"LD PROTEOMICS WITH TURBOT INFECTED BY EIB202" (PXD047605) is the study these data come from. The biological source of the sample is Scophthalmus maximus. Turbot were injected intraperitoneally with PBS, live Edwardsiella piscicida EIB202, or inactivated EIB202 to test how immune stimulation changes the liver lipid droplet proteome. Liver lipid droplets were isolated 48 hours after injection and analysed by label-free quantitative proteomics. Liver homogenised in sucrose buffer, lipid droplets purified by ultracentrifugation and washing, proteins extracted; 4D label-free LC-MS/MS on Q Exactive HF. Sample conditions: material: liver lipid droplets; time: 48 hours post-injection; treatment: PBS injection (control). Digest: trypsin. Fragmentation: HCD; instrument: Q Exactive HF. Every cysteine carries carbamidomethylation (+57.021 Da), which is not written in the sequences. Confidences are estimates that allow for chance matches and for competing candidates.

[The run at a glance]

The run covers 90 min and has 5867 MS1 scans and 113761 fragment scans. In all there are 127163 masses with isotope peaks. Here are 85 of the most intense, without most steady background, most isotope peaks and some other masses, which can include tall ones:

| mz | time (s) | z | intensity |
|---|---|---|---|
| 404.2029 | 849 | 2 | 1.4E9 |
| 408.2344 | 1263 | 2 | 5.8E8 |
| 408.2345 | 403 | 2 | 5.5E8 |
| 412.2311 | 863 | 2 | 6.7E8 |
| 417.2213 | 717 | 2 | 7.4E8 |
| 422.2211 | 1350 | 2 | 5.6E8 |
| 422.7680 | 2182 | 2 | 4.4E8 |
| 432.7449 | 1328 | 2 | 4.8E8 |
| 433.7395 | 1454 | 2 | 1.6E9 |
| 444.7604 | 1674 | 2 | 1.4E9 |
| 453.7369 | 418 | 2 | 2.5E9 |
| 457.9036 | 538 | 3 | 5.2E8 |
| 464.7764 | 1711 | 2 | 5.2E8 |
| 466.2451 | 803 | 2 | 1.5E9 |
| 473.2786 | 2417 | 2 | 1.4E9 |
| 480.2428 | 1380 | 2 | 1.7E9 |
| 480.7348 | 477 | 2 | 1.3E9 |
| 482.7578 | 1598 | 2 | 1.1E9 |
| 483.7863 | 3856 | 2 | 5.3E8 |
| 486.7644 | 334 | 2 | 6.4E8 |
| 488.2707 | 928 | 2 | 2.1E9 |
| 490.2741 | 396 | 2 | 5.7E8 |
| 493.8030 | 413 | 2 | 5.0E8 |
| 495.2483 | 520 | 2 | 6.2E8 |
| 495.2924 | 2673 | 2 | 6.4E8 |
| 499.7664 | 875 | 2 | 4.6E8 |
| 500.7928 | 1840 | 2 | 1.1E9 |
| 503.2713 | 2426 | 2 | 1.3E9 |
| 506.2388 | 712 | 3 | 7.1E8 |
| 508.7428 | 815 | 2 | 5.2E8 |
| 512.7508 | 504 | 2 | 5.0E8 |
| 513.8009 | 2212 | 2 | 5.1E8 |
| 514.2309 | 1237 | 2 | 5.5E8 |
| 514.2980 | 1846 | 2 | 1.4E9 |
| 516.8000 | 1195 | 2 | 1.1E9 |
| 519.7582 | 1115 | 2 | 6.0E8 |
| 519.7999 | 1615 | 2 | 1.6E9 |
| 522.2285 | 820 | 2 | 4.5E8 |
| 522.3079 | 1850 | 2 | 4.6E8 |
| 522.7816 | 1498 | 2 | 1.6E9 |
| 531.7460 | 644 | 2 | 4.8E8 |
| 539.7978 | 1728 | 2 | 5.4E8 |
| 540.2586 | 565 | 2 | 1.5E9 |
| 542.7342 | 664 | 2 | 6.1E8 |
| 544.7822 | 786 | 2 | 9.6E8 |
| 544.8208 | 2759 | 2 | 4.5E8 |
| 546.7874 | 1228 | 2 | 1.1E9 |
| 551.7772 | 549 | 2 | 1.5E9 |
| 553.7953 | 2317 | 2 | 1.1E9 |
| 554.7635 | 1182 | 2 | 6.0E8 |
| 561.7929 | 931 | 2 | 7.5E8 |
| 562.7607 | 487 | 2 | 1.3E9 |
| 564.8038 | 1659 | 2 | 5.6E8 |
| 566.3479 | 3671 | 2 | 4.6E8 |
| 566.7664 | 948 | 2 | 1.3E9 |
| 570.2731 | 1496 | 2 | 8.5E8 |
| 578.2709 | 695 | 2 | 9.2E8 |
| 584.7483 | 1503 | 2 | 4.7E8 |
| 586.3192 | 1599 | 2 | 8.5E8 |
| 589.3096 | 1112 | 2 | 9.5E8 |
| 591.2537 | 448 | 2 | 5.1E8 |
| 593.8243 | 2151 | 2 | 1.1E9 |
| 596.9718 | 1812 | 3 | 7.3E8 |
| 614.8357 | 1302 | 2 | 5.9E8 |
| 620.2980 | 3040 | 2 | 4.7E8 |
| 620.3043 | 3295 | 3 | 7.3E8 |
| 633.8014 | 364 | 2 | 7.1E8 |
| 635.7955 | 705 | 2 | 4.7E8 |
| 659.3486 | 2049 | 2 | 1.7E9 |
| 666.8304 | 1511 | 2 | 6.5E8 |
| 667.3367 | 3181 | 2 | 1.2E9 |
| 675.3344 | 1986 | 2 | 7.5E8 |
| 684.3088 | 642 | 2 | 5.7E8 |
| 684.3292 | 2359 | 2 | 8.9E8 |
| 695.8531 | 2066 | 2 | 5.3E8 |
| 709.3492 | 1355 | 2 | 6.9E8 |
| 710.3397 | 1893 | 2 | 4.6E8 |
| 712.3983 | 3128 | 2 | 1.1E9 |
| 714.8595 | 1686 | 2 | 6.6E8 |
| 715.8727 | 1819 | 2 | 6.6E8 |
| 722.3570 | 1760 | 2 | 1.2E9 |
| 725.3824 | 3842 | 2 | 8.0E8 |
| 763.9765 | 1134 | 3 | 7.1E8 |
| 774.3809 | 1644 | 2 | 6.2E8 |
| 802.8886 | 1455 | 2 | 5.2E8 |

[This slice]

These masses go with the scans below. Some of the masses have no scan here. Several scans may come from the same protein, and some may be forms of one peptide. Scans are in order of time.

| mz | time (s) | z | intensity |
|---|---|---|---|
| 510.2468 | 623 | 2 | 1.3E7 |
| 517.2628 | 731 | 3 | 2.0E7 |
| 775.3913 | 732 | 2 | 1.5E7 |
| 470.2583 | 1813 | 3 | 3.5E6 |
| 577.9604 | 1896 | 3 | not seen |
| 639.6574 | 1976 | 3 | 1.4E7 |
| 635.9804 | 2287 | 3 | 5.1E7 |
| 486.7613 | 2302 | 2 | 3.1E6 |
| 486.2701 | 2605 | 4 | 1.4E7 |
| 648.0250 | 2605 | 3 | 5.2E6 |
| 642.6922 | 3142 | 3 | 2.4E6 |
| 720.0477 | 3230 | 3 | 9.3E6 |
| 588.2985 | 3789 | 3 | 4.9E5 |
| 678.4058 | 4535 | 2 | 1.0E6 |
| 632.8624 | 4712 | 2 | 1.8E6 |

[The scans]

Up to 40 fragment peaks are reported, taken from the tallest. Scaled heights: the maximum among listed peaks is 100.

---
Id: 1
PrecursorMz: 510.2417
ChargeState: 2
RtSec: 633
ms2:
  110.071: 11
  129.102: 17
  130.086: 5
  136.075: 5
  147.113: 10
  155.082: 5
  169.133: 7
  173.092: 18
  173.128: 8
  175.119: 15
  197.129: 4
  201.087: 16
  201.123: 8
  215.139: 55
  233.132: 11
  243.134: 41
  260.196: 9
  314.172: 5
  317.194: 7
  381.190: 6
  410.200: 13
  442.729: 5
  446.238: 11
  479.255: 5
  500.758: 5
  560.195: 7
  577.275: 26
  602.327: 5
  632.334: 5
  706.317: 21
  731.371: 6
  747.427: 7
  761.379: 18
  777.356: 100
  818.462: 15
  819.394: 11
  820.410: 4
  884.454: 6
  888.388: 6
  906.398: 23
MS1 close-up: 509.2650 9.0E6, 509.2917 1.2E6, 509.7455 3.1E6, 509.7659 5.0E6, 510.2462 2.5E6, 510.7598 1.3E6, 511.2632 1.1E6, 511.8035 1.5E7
Best candidate: LEAEMEAAR (90%)
Fragment annotation: internal EA-CO = 173.09, y1 = 175.12, internal EA = 201.09, a2 = 215.14, b2 = 243.13, b3 = 314.17, y3 = 317.19, y4 = 446.24, y5 = 577.28, y6 = 706.32, y7 = 777.36, y8-H2O = 888.39, y8 = 906.40

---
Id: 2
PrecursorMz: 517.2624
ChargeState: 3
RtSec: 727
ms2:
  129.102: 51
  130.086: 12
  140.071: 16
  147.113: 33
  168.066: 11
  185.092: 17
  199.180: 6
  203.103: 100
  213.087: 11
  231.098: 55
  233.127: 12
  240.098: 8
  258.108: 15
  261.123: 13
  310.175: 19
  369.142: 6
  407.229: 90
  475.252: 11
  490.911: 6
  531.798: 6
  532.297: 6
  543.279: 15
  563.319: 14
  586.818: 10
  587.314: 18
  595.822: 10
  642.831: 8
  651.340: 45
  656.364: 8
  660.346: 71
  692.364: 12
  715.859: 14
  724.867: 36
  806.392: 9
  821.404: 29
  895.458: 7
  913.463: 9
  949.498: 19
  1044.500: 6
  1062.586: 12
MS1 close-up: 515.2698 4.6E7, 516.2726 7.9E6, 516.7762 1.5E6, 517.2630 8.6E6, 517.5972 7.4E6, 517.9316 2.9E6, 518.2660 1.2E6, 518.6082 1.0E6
Best candidate: TEEQLKEEGVPYK (99%)
Fragment annotation: y1-H2O = 129.10, y1-NH3 = 130.09, y1 = 147.11, a2 = 203.10, b2-H2O = 213.09, b2 = 231.10, internal PY-CO = 233.13, internal EQ-H2O = 240.10, internal EQ = 258.11, internal PY = 261.12, y2 = 310.18, y3 = 407.23, y8++ = 475.25, y9++ = 531.80, y9++ M+1 = 532.30, y5 = 563.32, y10-H2O++ = 586.82, y10-NH3++ = 587.31, y10++ = 595.82, y11-H2O++ = 651.34, y11++ = 660.35, y6 = 692.36, y12-H2O++ = 715.86, y12++ = 724.87, y7 = 821.40, y8 = 949.50, y9 = 1062.59

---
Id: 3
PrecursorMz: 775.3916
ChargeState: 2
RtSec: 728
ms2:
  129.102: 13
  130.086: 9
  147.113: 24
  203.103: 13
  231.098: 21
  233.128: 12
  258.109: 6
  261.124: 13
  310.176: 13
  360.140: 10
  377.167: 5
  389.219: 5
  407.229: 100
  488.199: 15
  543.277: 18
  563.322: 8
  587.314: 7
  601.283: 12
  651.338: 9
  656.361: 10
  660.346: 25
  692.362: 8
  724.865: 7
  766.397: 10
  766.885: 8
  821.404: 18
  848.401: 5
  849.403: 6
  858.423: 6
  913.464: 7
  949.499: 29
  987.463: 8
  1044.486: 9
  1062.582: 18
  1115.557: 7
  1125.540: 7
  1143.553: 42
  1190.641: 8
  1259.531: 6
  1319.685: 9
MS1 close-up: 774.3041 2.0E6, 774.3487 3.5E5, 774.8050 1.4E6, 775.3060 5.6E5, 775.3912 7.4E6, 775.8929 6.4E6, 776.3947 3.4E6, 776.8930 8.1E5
Same neutral mass as scan 2, at another charge and at about the same time. Recurring here: scan 2's y3, y5, y6, y7, y8, y9, y11++ and y12++.
Best candidate: TEEQLKEEGVPYK (99%)
Fragment annotation: y1-H2O = 129.10, y1-NH3 = 130.09, y1 = 147.11, a2 = 203.10, b2 = 231.10, internal PY-CO = 233.13, internal EQ = 258.11, internal PY = 261.12, y2 = 310.18, b3 = 360.14, y3-H2O = 389.22, y3 = 407.23, b4 = 488.20, y5 = 563.32, y10-NH3++ = 587.31, b5 = 601.28, y11-H2O++ = 651.34, y11++ = 660.35, y6 = 692.36, y12++ = 724.87, p-NH3++ = 766.89, y7 = 821.40, b7 = 858.42, y8 = 949.50, b8 = 987.46, b9 = 1044.49, y9 = 1062.58, a10 = 1115.56, b10-H2O = 1125.54, b10 = 1143.55, y10 = 1190.64, y11 = 1319.69

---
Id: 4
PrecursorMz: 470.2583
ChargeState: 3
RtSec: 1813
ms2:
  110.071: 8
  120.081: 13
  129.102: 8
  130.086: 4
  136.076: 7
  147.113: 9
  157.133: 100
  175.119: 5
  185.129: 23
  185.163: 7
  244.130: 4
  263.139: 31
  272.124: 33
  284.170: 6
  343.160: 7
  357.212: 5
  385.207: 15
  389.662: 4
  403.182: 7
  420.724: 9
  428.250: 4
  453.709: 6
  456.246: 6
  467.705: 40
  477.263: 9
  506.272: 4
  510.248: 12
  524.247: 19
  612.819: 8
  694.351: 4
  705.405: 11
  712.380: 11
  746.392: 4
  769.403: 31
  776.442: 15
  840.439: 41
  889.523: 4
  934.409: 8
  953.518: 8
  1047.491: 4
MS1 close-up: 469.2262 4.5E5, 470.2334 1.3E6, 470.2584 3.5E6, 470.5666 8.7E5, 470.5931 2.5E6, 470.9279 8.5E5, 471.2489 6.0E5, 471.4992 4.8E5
Best candidate: AIGDVIAGPM[Oxidation]LAHK (95%)
Fragment annotation: H immonium = 110.07, y1-H2O = 129.10, y1-NH3 = 130.09, y1 = 147.11, a2 = 157.13, b2 = 185.13, internal GDV = 272.12, y2 = 284.17, y7++ = 385.21, y8++ = 420.72, a5 = 428.25, b5 = 456.25, y9++ = 477.26, y12++ = 612.82, y7-CH4SO = 705.41, y6 = 712.38, y7 = 769.40, y8-CH4SO = 776.44, y8 = 840.44, y9-CH4SO = 889.52, y9 = 953.52

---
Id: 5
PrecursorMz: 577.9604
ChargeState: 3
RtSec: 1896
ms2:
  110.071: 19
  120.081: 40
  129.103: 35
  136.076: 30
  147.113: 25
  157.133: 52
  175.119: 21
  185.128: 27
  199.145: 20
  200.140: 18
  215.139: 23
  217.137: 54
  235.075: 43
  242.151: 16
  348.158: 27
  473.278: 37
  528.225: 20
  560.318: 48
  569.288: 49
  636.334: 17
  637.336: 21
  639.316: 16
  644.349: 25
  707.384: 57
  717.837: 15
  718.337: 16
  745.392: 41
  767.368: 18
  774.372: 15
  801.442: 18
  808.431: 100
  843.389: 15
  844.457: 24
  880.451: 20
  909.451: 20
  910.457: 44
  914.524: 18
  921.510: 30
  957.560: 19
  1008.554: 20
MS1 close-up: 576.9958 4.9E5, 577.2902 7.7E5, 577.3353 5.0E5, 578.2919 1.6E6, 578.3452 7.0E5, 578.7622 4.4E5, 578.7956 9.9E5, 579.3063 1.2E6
Best candidate: ALLNNSYLYHMAHGK (90%)
Fragment annotation: H immonium = 110.07, y1-H2O = 129.10, Y immonium = 136.08, y1 = 147.11, a2 = 157.13, b2 = 185.13, y12++ = 717.84, y12++ M+1 = 718.34, y13++ = 774.37, y7 = 843.39
Looks chimeric with: M[Oxidation]SLTFSAINR [z=2] - y1 = 175.12, b2 = 235.08, b3 = 348.16, y5 = 560.32, y6 = 707.38, y7 = 808.43, y8 = 921.51

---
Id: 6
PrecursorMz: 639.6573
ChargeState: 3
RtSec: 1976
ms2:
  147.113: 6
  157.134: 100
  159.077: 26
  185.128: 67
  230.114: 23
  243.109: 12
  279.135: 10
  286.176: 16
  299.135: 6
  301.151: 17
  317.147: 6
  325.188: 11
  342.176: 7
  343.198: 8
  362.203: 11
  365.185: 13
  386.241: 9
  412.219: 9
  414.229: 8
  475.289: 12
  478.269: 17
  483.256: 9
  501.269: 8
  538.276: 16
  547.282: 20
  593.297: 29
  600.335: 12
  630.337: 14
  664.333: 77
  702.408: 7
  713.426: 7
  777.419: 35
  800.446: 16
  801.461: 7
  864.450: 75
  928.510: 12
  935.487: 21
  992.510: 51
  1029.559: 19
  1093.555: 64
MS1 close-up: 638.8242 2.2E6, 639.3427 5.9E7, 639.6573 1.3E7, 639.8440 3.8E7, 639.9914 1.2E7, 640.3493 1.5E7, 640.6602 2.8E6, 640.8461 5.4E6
Best candidate: NQVTAIAEDGSEQVINTK (90%)
Fragment annotation: y1 = 147.11, b2 = 243.11, b3 = 342.18, y6-NH3++ = 343.20, y3 = 362.20, y4 = 475.29, y6 = 702.41
Looks chimeric with: AITGASLADIM[Oxidation]AK [z=2] - b2 = 185.13, b3 = 286.18, y3 = 365.19, y4 = 478.27, b6 = 501.27, y5 = 593.30, y6 = 664.33, y7 = 777.42, y8 = 864.45, y9 = 935.49, y10 = 992.51, y11 = 1093.56

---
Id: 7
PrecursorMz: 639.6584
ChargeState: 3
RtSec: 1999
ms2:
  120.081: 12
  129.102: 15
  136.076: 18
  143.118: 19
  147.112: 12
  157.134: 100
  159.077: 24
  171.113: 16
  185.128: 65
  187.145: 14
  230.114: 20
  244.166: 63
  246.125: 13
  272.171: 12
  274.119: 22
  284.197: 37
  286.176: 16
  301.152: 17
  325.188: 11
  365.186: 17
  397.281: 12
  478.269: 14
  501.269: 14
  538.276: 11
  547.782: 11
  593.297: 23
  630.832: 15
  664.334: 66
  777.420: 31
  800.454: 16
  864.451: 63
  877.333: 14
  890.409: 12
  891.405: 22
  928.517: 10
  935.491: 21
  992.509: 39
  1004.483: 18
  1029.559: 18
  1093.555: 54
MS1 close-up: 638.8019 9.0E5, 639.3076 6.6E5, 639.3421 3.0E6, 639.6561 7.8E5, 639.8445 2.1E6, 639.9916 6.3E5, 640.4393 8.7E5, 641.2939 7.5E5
Best candidate: NQVTAIAEDGSEQVINTK (60%); or none of these (40%)
Fragment annotation: y1-H2O = 129.10, y1 = 147.11
Looks chimeric with: AITGASLADIM[Oxidation]AK [z=2] - b2 = 185.13, b3 = 286.18, y3 = 365.19, y4 = 478.27, b6 = 501.27, y5 = 593.30, y6 = 664.33, y7 = 777.42, y8 = 864.45, y9 = 935.49, y10 = 992.51, y11 = 1093.56

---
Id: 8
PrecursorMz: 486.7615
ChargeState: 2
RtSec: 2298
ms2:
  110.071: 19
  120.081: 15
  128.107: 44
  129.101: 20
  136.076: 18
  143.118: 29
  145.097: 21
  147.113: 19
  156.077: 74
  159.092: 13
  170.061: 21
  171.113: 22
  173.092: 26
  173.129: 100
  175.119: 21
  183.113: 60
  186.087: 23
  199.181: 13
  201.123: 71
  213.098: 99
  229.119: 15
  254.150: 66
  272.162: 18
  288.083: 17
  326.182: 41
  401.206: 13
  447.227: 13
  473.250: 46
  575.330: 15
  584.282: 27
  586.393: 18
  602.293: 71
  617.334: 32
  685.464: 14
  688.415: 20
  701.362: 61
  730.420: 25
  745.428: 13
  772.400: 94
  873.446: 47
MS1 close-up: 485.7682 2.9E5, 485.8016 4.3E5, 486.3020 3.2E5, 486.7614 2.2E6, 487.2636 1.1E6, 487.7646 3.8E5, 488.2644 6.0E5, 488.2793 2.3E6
Best candidate: VTAVEFLGH (99%)
Fragment annotation: H immonium = 110.07, F immonium = 120.08, internal AV-CO = 143.12, internal TA-CO = 145.10, y1 = 156.08, internal AV = 171.11, internal TA = 173.09, a2 = 173.13, b2-H2O = 183.11, b2 = 201.12, y2 = 213.10, internal VE = 229.12, b3-H2O = 254.15, b3 = 272.16, y3 = 326.18, internal TAVE = 401.21, internal AVEF = 447.23, y4 = 473.25, y5-H2O = 584.28, y5 = 602.29, y6 = 701.36, y7 = 772.40, y8 = 873.45

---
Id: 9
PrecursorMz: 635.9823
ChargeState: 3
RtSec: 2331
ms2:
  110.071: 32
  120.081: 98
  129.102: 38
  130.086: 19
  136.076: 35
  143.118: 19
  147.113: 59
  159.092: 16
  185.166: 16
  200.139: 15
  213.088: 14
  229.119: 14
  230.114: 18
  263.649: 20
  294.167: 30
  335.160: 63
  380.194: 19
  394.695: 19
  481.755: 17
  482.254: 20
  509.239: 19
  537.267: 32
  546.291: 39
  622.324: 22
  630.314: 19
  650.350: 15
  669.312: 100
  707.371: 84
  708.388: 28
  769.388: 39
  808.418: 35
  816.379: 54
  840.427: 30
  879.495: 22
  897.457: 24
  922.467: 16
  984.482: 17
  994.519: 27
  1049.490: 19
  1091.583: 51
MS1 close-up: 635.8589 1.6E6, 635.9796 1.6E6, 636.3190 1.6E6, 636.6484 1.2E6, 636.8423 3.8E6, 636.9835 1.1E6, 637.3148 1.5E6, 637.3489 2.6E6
Best candidate: LEHELFAGSNTGINFEK (99%)
Fragment annotation: H immonium = 110.07, F immonium = 120.08, y1-H2O = 129.10, y1-NH3 = 130.09, y1 = 147.11, b3 = 380.19, b4 = 509.24, y4 = 537.27, b5 = 622.32, p-NH3+++ = 630.31, y5 = 650.35, y6 = 707.37, b6 = 769.39, y7 = 808.42, b7 = 840.43, b8 = 897.46, y8 = 922.47, b9 = 984.48, y10-NH3 = 1049.49

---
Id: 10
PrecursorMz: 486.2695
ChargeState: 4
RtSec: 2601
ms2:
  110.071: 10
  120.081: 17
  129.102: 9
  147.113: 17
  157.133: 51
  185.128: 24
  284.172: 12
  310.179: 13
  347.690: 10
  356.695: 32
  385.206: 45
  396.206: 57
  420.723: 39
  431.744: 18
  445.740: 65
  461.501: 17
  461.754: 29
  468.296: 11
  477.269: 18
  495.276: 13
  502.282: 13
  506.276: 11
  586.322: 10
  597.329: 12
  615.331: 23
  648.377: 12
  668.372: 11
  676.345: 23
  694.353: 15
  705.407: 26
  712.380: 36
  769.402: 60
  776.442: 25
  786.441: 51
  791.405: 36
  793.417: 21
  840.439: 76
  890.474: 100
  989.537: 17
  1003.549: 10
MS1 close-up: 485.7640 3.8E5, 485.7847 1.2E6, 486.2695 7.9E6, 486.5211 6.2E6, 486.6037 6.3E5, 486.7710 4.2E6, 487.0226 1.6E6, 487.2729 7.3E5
Against scan 4, this peptide measures about 533.30 Da heavier. Shared peaks include scan 4's y1, y2, y6, y7, y7++, y8, y8++ and y9++. Moved by the same mass: scan 4's b5 to 989.54 (b10 here).
Best candidate: VPSIHAIGDVIAGPM[Oxidation]LAHK (99%)
Fragment annotation: H immonium = 110.07, y1-H2O = 129.10, y1 = 147.11, internal AI-CO = 157.13, internal AI = 185.13, y2 = 284.17, y6++ = 356.70, y7++ = 385.21, y8++ = 420.72, b9++ = 445.74, y18++++ = 461.50, y18++++ M+1 = 461.75, y4 = 468.30, y9++ = 477.27, b10++ = 495.28, internal PSIHA = 506.28, y5 = 615.33, y7-CH4SO = 705.41, y6 = 712.38, y7 = 769.40, y8-CH4SO = 776.44, y8 = 840.44, b9 = 890.47, b10 = 989.54

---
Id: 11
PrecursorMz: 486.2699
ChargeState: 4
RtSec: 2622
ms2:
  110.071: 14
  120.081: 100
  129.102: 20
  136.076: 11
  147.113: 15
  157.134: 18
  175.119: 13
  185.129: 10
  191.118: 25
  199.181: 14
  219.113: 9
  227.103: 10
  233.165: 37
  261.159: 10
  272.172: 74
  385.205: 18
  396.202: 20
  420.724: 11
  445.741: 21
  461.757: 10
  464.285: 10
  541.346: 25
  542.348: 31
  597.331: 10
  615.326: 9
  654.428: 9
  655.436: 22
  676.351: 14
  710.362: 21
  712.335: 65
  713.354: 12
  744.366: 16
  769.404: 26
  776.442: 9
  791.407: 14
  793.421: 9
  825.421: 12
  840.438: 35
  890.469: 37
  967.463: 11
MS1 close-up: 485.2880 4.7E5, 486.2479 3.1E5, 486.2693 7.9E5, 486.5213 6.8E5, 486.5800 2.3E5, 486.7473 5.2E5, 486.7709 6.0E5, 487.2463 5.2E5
The same precursor as scan 10 and at about the same time. Shared peaks include that scan's b9, b9++, y1, y5, y7, y7++, y8 and y8++.
Best candidate: VPSIHAIGDVIAGPM[Oxidation]LAHK (90%)
Fragment annotation: H immonium = 110.07, y1-H2O = 129.10, y1 = 147.11, y7++ = 385.21, y8++ = 420.72, b9++ = 445.74, y5 = 615.33, y7 = 769.40, y8-CH4SO = 776.44, y8 = 840.44, b9 = 890.47

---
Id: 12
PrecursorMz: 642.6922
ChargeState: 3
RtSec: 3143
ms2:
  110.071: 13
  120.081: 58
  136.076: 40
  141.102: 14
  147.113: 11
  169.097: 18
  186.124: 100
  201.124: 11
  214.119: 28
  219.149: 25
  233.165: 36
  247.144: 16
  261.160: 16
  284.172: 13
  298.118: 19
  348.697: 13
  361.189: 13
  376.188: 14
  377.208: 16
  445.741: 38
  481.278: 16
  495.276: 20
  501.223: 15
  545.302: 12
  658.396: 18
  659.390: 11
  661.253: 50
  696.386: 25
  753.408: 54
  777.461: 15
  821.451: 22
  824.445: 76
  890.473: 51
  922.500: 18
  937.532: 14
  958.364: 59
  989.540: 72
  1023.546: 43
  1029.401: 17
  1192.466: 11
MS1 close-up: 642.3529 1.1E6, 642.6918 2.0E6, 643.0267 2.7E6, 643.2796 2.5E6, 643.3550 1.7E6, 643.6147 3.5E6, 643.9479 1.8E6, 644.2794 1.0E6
Compared with scan 10, the neutral mass is about 15.99 Da lighter. Shared peaks include scan 10's b9, b9++, b10, b10++, y1 and y2. Moved by the same mass, divided by the ion's charge: that scan's y6 to 696.39, y6++ to 348.70, y7 to 753.41, y7++ to 377.21, y8 to 824.45.
Best candidate: VPSIHAIGDVIAGPMLAHK (90%)
Fragment annotation: H immonium = 110.07, y1 = 147.11, y2 = 284.17, y6++ = 348.70, y7++ = 377.21, b9++ = 445.74, b10++ = 495.28, y6 = 696.39, y7 = 753.41, y8 = 824.45, b9 = 890.47, y9 = 937.53, b10 = 989.54
Looks chimeric with: LFTTYLELQR [z=2] - b2 = 261.16, y4 = 545.30, y6 = 821.45, y7 = 922.50, y8 = 1023.55

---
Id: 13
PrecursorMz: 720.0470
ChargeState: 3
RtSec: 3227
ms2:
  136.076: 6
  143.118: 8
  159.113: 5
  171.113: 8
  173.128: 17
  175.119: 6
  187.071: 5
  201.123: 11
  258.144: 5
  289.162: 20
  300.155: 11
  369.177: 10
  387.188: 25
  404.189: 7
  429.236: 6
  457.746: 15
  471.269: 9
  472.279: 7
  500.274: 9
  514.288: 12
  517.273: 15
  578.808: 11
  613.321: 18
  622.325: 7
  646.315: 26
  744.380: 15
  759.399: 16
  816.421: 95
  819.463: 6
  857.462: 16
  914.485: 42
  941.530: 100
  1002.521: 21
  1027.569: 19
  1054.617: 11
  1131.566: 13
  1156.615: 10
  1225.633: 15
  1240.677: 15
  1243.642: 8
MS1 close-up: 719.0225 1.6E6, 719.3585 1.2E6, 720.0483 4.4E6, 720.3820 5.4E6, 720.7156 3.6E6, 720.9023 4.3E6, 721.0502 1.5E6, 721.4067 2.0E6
Best candidate: RPFTQNLGLESVGLELDNR (99%)
Fragment annotation: internal LG-CO = 143.12, internal LG = 171.11, y1 = 175.12, y2 = 289.16, internal GLE = 300.16, internal GLES = 387.19, y3 = 404.19, b7++ = 429.24, b8++ = 457.75, b9++ = 514.29, y4 = 517.27, b10++ = 578.81, b11++ = 622.33, y5 = 646.32, b6 = 744.38, y6 = 759.40, y7 = 816.42, b7 = 857.46, b8 = 914.49, y9 = 1002.52, b9 = 1027.57, y10 = 1131.57, b10 = 1156.62, b11-H2O = 1225.63, b11 = 1243.64

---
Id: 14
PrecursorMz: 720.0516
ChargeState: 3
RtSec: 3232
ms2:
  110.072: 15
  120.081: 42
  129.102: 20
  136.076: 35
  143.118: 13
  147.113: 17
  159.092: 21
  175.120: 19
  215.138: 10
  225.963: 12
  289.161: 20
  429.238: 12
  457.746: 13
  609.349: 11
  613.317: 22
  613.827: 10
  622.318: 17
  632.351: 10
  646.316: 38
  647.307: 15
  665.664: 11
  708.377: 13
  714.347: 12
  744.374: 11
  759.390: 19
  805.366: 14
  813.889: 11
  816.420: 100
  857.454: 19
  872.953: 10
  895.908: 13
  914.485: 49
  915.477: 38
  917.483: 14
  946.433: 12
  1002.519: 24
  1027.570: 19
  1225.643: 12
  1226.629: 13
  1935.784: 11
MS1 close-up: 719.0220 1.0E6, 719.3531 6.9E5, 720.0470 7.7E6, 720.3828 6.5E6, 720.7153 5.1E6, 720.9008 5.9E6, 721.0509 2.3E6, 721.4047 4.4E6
The same precursor as scan 13 and at about the same time. The peaks in common include scan 13's b9, b11++, y1, y2, y5, y6, y7 and y9.
Best candidate: RPFTQNLGLESVGLELDNR (90%)
Fragment annotation: F immonium = 120.08, y1 = 175.12, y2 = 289.16, b7++ = 429.24, b8++ = 457.75, b5-NH3 = 613.32, y11-H2O++ = 613.83, b11++ = 622.32, y5 = 646.32, b6 = 744.37, y6 = 759.39, y7 = 816.42, b7 = 857.45, b8 = 914.49, y8 = 915.48, y9 = 1002.52, b9 = 1027.57, b11-H2O = 1225.64, b11-NH3 = 1226.63

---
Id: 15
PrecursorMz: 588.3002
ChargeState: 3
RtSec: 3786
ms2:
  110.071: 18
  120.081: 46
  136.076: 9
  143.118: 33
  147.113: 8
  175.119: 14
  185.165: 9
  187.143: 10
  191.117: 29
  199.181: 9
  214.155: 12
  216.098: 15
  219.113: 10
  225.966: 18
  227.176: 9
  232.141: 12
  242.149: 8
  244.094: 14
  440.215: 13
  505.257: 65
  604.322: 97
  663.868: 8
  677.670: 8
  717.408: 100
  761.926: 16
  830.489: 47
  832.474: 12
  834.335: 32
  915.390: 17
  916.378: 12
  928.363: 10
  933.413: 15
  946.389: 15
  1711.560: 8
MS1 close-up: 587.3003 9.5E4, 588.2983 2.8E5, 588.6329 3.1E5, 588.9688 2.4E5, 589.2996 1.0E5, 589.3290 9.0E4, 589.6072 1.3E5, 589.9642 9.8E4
Best candidate: NETLTCDVLLVCIGR (99%)
Fragment annotation: y1 = 175.12, internal LL-CO = 199.18, a2 = 216.10, internal LL = 227.18, y2 = 232.14, b2 = 244.09, b4-H2O = 440.22, y4 = 505.26, y5 = 604.32, y6 = 717.41, y7 = 830.49, b7 = 834.34, b8-H2O = 915.39, b8-NH3 = 916.38, b8 = 933.41

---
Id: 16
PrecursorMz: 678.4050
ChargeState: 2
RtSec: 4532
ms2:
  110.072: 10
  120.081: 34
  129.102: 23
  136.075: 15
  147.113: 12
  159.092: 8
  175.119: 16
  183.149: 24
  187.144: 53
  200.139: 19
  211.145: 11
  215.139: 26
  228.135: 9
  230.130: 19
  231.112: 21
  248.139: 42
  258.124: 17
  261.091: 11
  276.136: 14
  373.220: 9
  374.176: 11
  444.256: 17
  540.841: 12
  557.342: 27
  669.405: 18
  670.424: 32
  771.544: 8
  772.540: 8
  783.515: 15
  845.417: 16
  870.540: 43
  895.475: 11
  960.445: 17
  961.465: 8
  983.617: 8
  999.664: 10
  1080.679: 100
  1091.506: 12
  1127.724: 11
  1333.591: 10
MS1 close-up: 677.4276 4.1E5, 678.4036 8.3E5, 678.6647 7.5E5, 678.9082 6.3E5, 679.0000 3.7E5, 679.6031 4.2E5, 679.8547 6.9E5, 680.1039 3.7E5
Best candidate: QFPISLILAPTR (99%)
Fragment annotation: F immonium = 120.08, y1 = 175.12, internal PI-CO = 183.15, internal PI = 211.15, a2 = 248.14, b2-H2O = 258.12, b2 = 276.14, y3 = 373.22, y4 = 444.26, y10++ = 540.84, y5 = 557.34, p-H2O++ = 669.41, y6 = 670.42, y7 = 783.52, y8 = 870.54, y9 = 983.62, y10 = 1080.68

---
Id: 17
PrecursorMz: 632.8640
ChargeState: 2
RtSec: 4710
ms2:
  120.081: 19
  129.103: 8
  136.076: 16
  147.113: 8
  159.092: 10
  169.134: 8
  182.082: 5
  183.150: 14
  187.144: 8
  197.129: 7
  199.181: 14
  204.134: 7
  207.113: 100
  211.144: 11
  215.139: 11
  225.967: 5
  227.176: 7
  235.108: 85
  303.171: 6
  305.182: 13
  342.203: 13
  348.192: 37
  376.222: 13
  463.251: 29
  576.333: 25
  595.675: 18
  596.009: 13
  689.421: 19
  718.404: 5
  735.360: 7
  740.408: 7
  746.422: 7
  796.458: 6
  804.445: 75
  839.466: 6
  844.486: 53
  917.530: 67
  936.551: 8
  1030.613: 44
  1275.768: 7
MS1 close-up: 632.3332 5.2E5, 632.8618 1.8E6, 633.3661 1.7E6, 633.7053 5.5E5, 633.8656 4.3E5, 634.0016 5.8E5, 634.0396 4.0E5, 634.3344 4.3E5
Best candidate: SFLLDLLSATGK (99%)
Fragment annotation: F immonium = 120.08, y1-H2O = 129.10, y1 = 147.11, internal LL-CO = 199.18, y2 = 204.13, a2 = 207.11, internal LL = 227.18, b2 = 235.11, y3 = 305.18, internal LLD = 342.20, b3 = 348.19, y4 = 376.22, y5 = 463.25, y6 = 576.33, y7 = 689.42, y8 = 804.45, y9 = 917.53, y10 = 1030.61

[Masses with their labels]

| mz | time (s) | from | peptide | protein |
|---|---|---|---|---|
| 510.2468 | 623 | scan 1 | LEAEMEAAR | Putative Niemann-Pick C1-like protein 1 (A0A2U9BS85) |
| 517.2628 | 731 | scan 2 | TEEQLKEEGVPYK | dldh |
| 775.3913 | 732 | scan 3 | TEEQLKEEGVPYK | dldh |
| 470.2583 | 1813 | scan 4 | AIGDVIAGPM[Oxidation]LAHK | dldh |
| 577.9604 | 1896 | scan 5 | ALLNNSYLYHMAHGK | dldh |
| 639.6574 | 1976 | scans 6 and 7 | NQVTAIAEDGSEQVINTK | dldh |
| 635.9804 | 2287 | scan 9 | LEHELFAGSNTGINFEK | a variant or close relative of RNA helicase (A0A2U9CAT0) |
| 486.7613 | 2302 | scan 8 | VTAVEFLGH | dldh |
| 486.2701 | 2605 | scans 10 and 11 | VPSIHAIGDVIAGPM[Oxidation]LAHK | dldh |
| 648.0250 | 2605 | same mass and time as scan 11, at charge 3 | VPSIHAIGDVIAGPM[Oxidation]LAHK | dldh |
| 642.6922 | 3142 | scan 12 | VPSIHAIGDVIAGPMLAHK | dldh |
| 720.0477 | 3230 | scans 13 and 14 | RPFTQNLGLESVGLELDNR | dldh |
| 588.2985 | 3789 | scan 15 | NETLTCDVLLVCIGR | dldh |
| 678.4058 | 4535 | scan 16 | QFPISLILAPTR | a variant or close relative of RNA helicase (A0A2U9CAT0) |
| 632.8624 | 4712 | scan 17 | SFLLDLLSATGK | a variant or close relative of RNA helicase (A0A2U9CAT0) |

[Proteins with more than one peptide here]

- Scans 2, 3, 4, 5, 6, 8, 10, 11, 12, 13, 14 and 15: 8 peptides of Dihydrolipoyl dehydrogenase (dldh, A0A2U9BWG2). These scans cover residues 89-103, 159-176, 238-246, 300-333, 346-364 and 404-416 of its 508 residues. Scan 7 may belong here too.
- Scans 9, 16 and 17: 3 peptides of RNA helicase (SMAX5B_015298, A0A2U9CAT0) or of its close relatives.